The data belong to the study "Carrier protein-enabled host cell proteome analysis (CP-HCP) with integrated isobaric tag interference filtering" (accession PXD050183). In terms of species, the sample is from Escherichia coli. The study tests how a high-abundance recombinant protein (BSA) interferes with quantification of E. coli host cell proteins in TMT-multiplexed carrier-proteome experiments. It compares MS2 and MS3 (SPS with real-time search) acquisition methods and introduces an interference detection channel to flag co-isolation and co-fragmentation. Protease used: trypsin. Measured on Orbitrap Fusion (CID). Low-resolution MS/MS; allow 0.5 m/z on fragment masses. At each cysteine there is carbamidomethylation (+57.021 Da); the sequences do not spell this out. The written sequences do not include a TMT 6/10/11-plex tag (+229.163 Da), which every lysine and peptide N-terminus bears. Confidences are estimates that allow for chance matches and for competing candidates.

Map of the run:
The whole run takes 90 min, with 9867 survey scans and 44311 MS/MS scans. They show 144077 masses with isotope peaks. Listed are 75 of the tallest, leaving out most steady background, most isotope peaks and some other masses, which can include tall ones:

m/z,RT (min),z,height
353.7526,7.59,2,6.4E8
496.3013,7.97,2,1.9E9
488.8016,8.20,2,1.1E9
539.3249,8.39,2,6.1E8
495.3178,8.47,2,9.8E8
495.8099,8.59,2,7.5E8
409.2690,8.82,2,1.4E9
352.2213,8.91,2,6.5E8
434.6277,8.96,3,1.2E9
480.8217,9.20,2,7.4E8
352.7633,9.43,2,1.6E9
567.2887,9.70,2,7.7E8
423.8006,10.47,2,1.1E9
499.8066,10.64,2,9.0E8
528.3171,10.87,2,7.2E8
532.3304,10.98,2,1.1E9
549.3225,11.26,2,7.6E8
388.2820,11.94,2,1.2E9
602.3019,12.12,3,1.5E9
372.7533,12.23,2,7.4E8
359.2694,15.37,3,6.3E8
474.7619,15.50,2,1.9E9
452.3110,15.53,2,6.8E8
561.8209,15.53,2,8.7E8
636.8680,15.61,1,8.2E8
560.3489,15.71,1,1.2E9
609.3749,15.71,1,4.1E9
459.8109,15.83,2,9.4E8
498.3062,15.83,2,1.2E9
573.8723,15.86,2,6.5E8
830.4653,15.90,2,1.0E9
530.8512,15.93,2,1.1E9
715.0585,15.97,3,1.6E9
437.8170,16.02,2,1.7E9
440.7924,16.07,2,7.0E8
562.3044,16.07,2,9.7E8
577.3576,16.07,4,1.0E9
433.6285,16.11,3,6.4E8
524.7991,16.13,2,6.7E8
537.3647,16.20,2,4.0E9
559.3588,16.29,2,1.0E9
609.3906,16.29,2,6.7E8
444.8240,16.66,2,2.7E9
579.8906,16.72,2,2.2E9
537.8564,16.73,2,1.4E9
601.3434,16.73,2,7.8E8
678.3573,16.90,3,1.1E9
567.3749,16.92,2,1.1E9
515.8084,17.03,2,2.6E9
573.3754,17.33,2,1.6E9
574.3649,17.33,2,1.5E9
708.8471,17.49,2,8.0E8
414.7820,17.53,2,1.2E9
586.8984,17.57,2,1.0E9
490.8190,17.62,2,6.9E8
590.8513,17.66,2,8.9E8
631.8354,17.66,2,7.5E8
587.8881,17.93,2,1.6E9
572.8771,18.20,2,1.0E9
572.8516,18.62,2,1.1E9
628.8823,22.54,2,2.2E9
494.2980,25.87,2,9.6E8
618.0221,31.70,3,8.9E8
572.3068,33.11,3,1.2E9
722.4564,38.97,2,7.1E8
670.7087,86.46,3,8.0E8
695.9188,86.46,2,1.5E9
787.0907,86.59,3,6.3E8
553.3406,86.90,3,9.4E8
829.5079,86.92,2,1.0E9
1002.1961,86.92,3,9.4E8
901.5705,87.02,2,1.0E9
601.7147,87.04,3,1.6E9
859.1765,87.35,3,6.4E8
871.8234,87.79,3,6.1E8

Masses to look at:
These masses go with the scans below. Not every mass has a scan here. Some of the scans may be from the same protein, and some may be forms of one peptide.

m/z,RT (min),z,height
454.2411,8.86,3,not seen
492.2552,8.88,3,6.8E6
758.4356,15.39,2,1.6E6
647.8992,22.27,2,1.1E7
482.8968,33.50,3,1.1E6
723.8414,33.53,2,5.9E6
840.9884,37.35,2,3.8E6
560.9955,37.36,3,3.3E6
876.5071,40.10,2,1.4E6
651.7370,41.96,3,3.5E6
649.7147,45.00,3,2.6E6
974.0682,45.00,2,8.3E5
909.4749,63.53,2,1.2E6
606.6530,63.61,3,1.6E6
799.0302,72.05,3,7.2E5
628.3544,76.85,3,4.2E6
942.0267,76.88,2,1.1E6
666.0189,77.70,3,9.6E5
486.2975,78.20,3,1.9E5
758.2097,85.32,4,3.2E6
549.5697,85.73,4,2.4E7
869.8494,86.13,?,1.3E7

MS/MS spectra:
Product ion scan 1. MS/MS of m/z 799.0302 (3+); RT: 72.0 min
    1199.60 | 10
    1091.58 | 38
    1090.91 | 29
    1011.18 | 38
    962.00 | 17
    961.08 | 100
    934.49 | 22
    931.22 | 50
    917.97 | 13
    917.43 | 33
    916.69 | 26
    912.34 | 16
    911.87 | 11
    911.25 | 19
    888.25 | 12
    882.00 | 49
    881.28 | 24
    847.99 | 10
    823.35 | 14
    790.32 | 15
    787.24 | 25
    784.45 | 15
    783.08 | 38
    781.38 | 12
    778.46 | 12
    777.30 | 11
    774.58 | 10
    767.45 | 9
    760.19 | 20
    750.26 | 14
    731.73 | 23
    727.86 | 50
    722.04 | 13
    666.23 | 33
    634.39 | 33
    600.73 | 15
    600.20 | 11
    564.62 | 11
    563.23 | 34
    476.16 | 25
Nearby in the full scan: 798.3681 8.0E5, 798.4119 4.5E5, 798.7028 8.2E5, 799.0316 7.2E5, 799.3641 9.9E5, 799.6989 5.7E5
Assignments:
476.16	y4
563.23	y5 +S
790.32	y8 +GVA
934.49	y10 +GS
917.97	y18^2+
777.30	b5
1199.60	b9
666.23	b10^2+ +M
881.28	b15^2+
634.39	y13^2+ or y6
Peptide matches:
  TVMSEMGYAMMGSGVASGEDR, probability 90%
From: Cell division protein FtsZ (ftsZ, P0A9A8)

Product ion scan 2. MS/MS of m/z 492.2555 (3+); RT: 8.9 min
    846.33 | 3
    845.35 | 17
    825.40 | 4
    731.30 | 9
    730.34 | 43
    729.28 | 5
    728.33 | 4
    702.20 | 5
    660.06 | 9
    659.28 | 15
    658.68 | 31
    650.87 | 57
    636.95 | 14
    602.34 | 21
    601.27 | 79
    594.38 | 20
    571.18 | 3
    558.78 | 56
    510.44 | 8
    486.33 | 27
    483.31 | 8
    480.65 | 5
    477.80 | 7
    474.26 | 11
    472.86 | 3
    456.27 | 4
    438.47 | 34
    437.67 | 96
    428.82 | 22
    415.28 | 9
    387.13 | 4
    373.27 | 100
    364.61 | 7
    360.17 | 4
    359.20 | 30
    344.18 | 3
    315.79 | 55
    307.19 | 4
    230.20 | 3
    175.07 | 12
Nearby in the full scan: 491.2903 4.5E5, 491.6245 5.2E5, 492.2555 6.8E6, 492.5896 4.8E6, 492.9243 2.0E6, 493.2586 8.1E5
Assignments:
175.07	y1 +R
359.20	y3 +AL
474.26	y4 +D
315.79	y5^2+ +R
373.27	y6^2+ +D
437.67	y7^2+ +E
344.18	b1 +N
415.28	b2 +A
601.27	b4 +AD
730.34	b5 +E
845.35	b6 +D
558.78	b8^2+ +RD
594.38	b9^2+ +A
650.87	b10^2+ +L
456.27	y4-H2O
728.33	y6-NH3
428.82	y7-H2O^2+
360.17	y3 iso1
602.34	b4 iso1
731.30	b5 iso1
846.33	b6 iso1
Peptide matches:
  NAADEDRDALR, probability 99%
From: Cell division protein FtsZ (ftsZ, P0A9A8)

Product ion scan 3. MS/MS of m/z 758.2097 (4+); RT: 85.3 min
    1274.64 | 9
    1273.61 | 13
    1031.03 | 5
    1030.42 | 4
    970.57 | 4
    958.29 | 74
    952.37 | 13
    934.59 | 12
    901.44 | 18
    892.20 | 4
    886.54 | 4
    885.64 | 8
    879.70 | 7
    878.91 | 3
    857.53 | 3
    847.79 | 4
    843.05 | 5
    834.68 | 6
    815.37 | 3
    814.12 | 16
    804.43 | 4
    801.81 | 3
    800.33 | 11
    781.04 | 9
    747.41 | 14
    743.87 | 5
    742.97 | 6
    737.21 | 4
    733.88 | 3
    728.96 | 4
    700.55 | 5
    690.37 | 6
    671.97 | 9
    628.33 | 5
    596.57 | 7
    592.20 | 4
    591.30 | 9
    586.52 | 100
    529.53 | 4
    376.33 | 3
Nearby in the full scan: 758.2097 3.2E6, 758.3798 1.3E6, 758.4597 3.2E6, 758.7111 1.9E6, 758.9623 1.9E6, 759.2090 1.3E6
Assignments:
376.33	y1 +K
591.30	y3 +TN
690.37	y4 +V
700.55	y10^2+
878.91	y11^2+ +K
586.52	y11^3+
1031.03	y14^2+ +GMD
901.44	y21^3+
628.33	b4
800.33	b6 +AT
857.53	b7 +G
970.57	b8 +I
1273.61	b11 +GMD
671.97	b15^3+
781.04	b18^3+ +ITL
814.12	b19^3+ +V
592.20	y3 iso1
1274.64	b11 iso1
Peptide matches:
  VTVVATGIGMDKRPEITLVTNK, probability 99%
From: Cell division protein FtsZ (ftsZ, P0A9A8)

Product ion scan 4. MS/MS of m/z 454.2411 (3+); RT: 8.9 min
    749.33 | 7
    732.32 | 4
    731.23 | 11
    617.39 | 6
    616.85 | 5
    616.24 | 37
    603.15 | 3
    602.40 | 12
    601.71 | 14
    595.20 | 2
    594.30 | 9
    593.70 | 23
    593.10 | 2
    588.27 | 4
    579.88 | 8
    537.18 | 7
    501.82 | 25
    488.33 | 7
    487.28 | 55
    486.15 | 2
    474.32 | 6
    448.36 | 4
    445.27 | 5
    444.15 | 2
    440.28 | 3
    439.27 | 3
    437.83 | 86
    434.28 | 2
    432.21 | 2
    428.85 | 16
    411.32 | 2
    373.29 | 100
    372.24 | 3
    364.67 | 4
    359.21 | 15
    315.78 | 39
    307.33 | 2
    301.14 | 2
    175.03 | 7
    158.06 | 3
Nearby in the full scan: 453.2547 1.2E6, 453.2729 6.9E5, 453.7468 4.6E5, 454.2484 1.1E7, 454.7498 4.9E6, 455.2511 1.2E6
Relative to scan 2, the neutral mass is about 114.04 Da lighter. The peaks in common include scan 2's y1, y3, y4, y5^2+, y6^2+ and y7^2+. Moved by the same mass, divided by the ion's charge: that scan's b2 to 301.14 (b1 here), b4 to 487.28 (b3 here), b5 to 616.24 (b4 here), b6 to 731.23 (b5 here), b8^2+ to 501.82 (b7^2+ here).
Assignments:
175.03	y1 +R
359.21	y3 +AL
474.32	y4 +D
315.78	y5^2+ +R
373.29	y6^2+ +D
437.83	y7^2+ +E
301.14	b1 +A
372.24	b2 +A
487.28	b3 +D
616.24	b4 +E
731.23	b5 +D
444.15	b6^2+ +R
501.82	b7^2+ +D
537.18	b8^2+ +A
593.70	b9^2+ +L
158.06	y1-NH3
428.85	y7-H2O^2+
588.27	a4
488.33	b3 iso1
732.32	b5 iso1
Peptide matches:
  AADEDRDALR, probability 99%
From: Cell division protein FtsZ (ftsZ, P0A9A8)

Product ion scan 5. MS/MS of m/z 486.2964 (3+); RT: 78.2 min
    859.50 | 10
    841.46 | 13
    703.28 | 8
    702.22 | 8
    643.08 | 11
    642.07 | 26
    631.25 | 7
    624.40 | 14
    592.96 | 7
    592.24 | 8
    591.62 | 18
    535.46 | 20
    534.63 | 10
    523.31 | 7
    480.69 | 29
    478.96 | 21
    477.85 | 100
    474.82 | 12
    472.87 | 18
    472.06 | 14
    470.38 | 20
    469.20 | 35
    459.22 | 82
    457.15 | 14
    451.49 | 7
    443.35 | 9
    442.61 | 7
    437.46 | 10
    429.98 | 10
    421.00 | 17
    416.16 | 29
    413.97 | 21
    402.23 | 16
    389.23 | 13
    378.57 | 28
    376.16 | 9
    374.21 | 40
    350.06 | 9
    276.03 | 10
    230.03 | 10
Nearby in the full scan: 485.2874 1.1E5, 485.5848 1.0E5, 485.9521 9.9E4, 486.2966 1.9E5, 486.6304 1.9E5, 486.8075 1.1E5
Assignments:
276.03	y2 +TR
389.23	y3 +I
631.25	y5 +EL
702.22	y6 +A
457.15	b3 +GAV
378.57	b6^2+ +QGI
413.97	b7^2+ +A
477.85	b8^2+ +E
534.63	b9^2+ +L
591.62	b10^2+ +I
469.20	b8-H2O^2+
642.07	b11^2+ or b5
Peptide matches:
  GAVQGIAELITR, probability 85%
  something unlisted, probability 15%
From: Cell division protein FtsZ (ftsZ, P0A9A8)

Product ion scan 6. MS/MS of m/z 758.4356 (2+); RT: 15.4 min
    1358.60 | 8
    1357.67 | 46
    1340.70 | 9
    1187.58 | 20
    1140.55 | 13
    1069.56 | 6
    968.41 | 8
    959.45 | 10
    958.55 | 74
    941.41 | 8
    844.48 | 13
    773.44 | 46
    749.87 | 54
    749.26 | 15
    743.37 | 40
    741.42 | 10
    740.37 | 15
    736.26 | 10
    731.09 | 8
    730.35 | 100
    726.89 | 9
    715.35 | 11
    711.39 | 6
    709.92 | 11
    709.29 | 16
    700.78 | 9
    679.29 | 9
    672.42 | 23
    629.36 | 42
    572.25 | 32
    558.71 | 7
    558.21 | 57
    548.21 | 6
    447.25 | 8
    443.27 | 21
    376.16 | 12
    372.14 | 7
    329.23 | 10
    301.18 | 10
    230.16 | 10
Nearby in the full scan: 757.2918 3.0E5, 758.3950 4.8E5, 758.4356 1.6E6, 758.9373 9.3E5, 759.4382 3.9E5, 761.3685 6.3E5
Assignments:
376.16	y1 +K
447.25	y2 +A
548.21	y3 +T
773.44	y5 +PQ
844.48	y6 +A
958.55	y7 +N
1187.58	y9 +ND
329.23	b1 +V
443.27	b2 +N
558.21	b3 +D
672.42	b4 +N
743.37	b5 +A
968.41	b7 +PQ
1069.56	b8 +T
1140.55	b9 +A
941.41	y7-NH3
301.18	a1
715.35	a5
749.87	prec-H2O^2+
959.45	y7 iso1
Peptide matches:
  VNDNAPQTAK, probability 99%
From: Cell division protein FtsZ (ftsZ, P0A9A8)

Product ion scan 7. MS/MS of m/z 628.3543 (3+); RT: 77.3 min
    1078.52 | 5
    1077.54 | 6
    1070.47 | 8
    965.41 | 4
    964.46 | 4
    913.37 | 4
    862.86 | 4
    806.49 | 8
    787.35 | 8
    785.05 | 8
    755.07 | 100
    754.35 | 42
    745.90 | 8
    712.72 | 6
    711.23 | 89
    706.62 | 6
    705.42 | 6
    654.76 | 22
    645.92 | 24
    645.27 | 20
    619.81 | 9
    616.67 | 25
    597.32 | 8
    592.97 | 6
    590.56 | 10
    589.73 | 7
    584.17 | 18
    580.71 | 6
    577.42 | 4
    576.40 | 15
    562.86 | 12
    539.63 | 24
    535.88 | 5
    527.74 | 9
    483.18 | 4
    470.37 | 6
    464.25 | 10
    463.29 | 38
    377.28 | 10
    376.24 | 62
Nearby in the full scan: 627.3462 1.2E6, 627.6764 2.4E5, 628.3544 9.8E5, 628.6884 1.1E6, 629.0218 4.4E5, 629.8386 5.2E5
Assignments:
376.24	y1 +K
463.29	y2 +S
576.40	y3 +L
705.42	y4 +E
806.49	y5 +T
964.46	b7
1077.54	b8 +I
539.63	b8^2+
589.73	b9^2+ +T
654.76	b10^2+ +E
711.23	b11^2+ +L
754.35	b12^2+ +S
645.27	b10-H2O^2+
377.28	y1 iso1
464.25	y2 iso1
577.42	y3 iso1
Peptide matches:
  MAFAEQGITELSK, probability 99%
From: Cell division protein FtsZ (ftsZ, P0A9A8)

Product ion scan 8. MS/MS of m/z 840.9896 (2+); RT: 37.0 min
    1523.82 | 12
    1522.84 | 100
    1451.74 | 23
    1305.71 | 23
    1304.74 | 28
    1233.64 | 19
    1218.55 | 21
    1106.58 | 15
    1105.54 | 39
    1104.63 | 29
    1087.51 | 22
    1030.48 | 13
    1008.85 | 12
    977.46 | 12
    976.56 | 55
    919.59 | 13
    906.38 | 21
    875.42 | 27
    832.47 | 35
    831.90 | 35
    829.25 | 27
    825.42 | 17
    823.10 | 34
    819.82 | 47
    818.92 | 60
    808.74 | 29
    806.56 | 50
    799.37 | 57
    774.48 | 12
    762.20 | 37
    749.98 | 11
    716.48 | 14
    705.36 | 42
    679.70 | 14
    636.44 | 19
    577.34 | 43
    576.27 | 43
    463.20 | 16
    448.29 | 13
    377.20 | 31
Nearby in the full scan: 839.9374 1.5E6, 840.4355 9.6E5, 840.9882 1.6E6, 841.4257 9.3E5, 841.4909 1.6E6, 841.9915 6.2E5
Compared with scan 7, this peptide measures about 202.08 Da lighter. Shared peaks include scan 7's y2, y3 and y5. Moved by the same mass: that scan's b8 to 875.42 (b6 here).
Assignments:
463.20	y2 +SK
576.27	y3 +L
806.56	y5 +TE
919.59	y6 +I
976.56	y7 +G
1104.63	y8 +Q
1233.64	y9 +E
1304.74	y10 +A
377.20	b1 +F
448.29	b2 +A
875.42	b6
1105.54	b8 +TE
1218.55	b9 +L
1305.71	b10 +S
1087.51	b8-H2O
705.36	b4 or y4
831.90	prec-H2O^2+
977.46	y7 iso1
1106.58	b8 iso1
Peptide matches:
  FAEQGITELSK, probability 99%
From: Cell division protein FtsZ (ftsZ, P0A9A8)

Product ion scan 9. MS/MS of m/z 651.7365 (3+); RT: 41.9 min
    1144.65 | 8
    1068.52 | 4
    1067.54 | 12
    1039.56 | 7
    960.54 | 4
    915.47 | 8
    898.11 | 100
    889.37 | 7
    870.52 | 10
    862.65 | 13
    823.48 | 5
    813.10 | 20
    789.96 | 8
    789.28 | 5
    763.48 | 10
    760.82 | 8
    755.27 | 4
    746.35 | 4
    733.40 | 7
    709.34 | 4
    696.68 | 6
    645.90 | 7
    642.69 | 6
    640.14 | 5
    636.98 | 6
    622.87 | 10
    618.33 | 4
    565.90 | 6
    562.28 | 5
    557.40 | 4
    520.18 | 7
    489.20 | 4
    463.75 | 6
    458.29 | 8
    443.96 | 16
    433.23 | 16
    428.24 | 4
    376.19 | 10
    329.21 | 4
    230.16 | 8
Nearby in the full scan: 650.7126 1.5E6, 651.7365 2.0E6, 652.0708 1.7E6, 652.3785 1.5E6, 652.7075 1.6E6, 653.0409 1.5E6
Assignments:
376.19	y1 +K
433.23	y2 +G
562.28	y3 +E
709.34	y4 +F
823.48	y5 +N
1067.54	y7 +PF
763.48	y9^2+ +TK
813.10	y10^2+ +V
329.21	b1 +V
428.24	b2 +V
443.96	b4^2+ +TK
565.90	b6^2+ +PF
622.87	b7^2+ +N
696.68	b8^2+ +F
760.82	b9^2+ +E
645.90	prec-H2O^3+
1068.52	y7 iso1
Peptide matches:
  VVTKPFNFEGK, probability 99%
From: Cell division protein FtsZ (ftsZ, P0A9A8)

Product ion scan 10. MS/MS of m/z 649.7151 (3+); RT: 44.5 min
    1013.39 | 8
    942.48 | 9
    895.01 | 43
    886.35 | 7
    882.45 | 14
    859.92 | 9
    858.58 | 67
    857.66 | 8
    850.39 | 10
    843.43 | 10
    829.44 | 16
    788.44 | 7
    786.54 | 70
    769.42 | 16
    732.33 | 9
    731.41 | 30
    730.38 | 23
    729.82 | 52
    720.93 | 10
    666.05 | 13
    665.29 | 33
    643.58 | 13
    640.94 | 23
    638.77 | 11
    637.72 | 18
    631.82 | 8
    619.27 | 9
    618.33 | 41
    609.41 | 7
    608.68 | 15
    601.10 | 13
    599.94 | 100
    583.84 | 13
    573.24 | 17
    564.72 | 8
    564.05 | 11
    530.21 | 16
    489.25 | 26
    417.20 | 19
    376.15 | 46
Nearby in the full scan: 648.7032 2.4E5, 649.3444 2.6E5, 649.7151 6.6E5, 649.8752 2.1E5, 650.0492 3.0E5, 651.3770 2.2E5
Assignments:
376.15	y1 +K
489.25	y2 +L
618.33	y3 +E
731.41	y4 +I
843.43	b6
530.21	b8^2+ +TN
573.24	b9^2+ +S
608.68	b10^2+ +A
665.29	b11^2+ +I
729.82	b12^2+ +E
786.54	b13^2+ +L
599.94	b10-H2O^2+
720.93	b12-H2O^2+
619.27	y3 iso1
732.33	y4 iso1
Peptide matches:
  SINAEVTNSAIELK, probability 90%
From: Endoribonuclease YicC (yicC, P23839)

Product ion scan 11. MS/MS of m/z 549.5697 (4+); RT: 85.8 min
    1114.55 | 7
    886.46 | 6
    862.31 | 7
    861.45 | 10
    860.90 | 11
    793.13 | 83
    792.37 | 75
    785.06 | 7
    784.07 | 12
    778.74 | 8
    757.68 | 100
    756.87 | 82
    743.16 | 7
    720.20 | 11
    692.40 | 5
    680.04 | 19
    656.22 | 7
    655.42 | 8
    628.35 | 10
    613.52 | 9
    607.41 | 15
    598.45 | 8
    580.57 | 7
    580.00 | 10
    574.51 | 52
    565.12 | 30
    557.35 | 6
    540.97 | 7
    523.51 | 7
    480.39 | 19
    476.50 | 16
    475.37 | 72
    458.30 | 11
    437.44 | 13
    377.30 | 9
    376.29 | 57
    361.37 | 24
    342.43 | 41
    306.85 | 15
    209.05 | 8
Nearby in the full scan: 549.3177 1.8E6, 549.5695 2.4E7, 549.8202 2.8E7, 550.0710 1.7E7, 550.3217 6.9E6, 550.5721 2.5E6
Assignments:
376.29	y1 +K
475.37	y2 +V
306.85	y3^2+ +H
342.43	y4^2+ +A
361.37	y7^3+ +RLE
655.42	y9^2+ +LD
437.44	y9^3+
720.20	y10^2+ +E
480.39	y10^3+
523.51	y11^3+ +E
580.00	y13^3+ +VA
458.30	b2 +ID
557.35	b3 +V
628.35	b4 +A
886.46	b6 +EE
1114.55	b8 +LD
692.40	b10^2+ +RL
756.87	b11^2+ +E
792.37	b12^2+ +A
861.45	b13^2+ +H
574.51	b13^3+
607.41	b14^3+ +V
377.30	y1 iso1
476.50	y2 iso1
Peptide matches:
  IDVAEELDRLEAHVK, probability 99%
From: Endoribonuclease YicC (yicC, P23839)

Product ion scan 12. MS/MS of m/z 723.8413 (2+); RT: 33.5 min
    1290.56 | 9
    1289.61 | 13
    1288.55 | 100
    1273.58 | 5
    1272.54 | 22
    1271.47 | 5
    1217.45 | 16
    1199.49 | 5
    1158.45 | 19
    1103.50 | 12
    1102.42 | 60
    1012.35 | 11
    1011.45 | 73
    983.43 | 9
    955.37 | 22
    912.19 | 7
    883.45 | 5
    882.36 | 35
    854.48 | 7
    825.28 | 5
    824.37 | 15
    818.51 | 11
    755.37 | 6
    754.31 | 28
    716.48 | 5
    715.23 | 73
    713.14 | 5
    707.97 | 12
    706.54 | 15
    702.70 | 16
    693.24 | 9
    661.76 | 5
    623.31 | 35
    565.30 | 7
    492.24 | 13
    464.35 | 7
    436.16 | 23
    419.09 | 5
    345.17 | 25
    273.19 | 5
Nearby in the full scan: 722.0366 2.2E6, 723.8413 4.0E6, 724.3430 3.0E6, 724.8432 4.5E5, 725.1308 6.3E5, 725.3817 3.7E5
Assignments:
436.16	y3 +FNR
565.30	y4 +E
693.24	y5 +Q
824.37	y6 +M
955.37	y7 +M
1102.42	y8 +F
345.17	b1 +D
492.24	b2 +F
623.31	b3 +M
754.31	b4 +M
882.36	b5 +Q
1011.45	b6 +E
1158.45	b7 +F
1272.54	b8 +N
419.09	y3-NH3
464.35	a2
854.48	a5
983.43	a6
715.23	prec-H2O^2+
755.37	b4 iso1
825.28	y6 iso1
883.45	b5 iso1
1012.35	b6 iso1
1103.50	y8 iso1
1273.58	b8 iso1
Peptide matches:
  DFMMQEFNR, probability 99%
From: Endoribonuclease YicC (yicC, P23839)

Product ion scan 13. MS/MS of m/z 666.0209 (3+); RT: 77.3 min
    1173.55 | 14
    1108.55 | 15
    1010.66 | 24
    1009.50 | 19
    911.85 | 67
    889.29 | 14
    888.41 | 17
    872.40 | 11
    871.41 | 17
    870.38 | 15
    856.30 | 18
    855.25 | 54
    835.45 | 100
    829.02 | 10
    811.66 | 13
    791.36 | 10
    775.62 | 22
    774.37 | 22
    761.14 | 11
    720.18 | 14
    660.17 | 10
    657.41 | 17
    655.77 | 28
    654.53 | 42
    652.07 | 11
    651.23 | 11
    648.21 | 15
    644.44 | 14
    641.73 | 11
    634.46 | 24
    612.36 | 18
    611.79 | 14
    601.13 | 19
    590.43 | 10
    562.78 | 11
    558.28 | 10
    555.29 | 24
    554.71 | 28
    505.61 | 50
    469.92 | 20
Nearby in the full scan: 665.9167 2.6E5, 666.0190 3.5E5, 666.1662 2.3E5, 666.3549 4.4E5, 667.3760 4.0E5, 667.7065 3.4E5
Assignments:
558.28	y5
774.37	y7 +TD
888.41	y8 +N
644.44	b4
791.36	b5 +F
1009.50	b7 +FA
1108.55	b8 +V
554.71	b8^2+
611.79	b9^2+ +N
855.25	b14^2+
911.85	b15^2+ +L
870.38	y8-H2O
871.41	y8-NH3
660.17	prec-H2O^3+
872.40	y8-NH3 iso1
Peptide matches:
  EGVEFFAVNTDAQALR, probability 90%
From: Cell division protein FtsZ (ftsZ, P0A9A8)

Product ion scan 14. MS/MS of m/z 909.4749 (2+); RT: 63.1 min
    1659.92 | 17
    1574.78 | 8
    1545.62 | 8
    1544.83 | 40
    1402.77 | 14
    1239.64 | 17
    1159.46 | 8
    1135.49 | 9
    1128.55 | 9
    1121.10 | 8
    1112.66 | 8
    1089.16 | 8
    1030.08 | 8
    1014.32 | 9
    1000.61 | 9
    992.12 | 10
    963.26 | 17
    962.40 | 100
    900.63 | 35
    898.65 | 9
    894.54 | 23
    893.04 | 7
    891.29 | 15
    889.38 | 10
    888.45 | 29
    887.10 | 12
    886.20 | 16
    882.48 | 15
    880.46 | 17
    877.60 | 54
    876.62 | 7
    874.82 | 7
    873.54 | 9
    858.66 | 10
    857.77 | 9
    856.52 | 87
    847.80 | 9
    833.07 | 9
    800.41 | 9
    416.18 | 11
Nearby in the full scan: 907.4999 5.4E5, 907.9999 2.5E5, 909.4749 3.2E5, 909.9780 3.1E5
Assignments:
856.52	y8
1239.64	y12
1402.77	y13 +Y
416.18	b1 +W
962.40	b6
1544.83	b12
900.63	prec-H2O^2+
963.26	b6 iso1
Peptide matches:
  WYGPNDPVSLADVR, probability 90%
From: Mannonate dehydratase (uxuA, P24215)

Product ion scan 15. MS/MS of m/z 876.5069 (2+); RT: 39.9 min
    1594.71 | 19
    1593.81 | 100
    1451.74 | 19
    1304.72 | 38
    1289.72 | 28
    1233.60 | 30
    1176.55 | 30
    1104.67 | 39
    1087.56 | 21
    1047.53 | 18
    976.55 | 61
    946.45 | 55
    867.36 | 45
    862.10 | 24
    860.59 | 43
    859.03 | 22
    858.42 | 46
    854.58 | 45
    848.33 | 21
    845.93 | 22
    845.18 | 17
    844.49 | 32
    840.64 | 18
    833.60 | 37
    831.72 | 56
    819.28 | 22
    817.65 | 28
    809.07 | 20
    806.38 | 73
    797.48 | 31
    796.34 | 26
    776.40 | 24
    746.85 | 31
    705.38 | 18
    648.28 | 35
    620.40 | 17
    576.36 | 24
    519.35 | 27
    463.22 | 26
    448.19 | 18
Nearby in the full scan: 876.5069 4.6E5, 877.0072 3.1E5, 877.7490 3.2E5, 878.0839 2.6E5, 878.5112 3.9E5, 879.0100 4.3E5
Relative to scan 8, the neutral mass is about 71.03 Da heavier. Shared peaks include scan 8's y2, y3, y5, y7, y8, y9 and y10. Shifted by that mass: scan 8's b1 to 448.19 (b2 here), b2 to 519.35 (b3 here), b6 to 946.45 (b7 here), b8 to 1176.55 (b9 here), b9 to 1289.72 (b10 here).
Assignments:
463.22	y2 +SK
576.36	y3 +L
705.38	y4 +E
806.38	y5 +T
976.55	y7 +GI
1104.67	y8 +Q
1233.60	y9 +E
1304.72	y10 +A
1451.74	y11 +F
448.19	b2 +AF
519.35	b3 +A
648.28	b4 +E
776.40	b5 +Q
946.45	b7 +GI
1047.53	b8 +T
1176.55	b9 +E
1289.72	b10 +L
1087.56	y8-NH3
620.40	a4
867.36	prec-H2O^2+
Peptide matches:
  AFAEQGITELSK, probability 99%
From: Cell division protein FtsZ (ftsZ, P0A9A8)

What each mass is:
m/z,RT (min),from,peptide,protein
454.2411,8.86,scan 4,AADEDRDALR,ftsZ
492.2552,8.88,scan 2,NAADEDRDALR,ftsZ
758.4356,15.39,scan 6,VNDNAPQTAK,ftsZ
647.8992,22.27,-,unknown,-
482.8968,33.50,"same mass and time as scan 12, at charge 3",DFMMQEFNR,yicC
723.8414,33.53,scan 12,DFMMQEFNR,yicC
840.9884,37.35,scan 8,FAEQGITELSK,ftsZ
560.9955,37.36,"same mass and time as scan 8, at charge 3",FAEQGITELSK,ftsZ
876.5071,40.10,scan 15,AFAEQGITELSK,ftsZ
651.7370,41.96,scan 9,VVTKPFNFEGK,ftsZ
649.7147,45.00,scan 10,SINAEVTNSAIELK,yicC
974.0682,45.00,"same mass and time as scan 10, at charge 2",SINAEVTNSAIELK,yicC
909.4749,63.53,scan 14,WYGPNDPVSLADVR,uxuA
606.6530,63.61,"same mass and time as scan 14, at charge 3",WYGPNDPVSLADVR,uxuA
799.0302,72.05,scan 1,TVMSEMGYAMMGSGVASGEDR,ftsZ
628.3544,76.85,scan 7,MAFAEQGITELSK,ftsZ
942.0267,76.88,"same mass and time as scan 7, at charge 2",MAFAEQGITELSK,ftsZ
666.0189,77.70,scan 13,EGVEFFAVNTDAQALR,ftsZ
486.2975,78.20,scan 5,GAVQGIAELITR,ftsZ
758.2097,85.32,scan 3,VTVVATGIGMDKRPEITLVTNK,ftsZ
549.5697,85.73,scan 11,IDVAEELDRLEAHVK,yicC
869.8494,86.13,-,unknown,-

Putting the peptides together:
- Scans 1, 2, 3, 4, 5, 6, 7, 8, 9, 13 and 15: 11 peptides of Cell division protein FtsZ (ftsZ, P0A9A8). These scans cover residues 35-50, 79-89, 130-140, 143-155, 191-202, 215-235, 308-329 and 358-367 of its 383 residues.
- Scans 10, 11 and 12: 3 peptides of Endoribonuclease YicC (yicC, P23839). These scans cover residues 212-226, 243-251 and 260-273 of its 287 residues.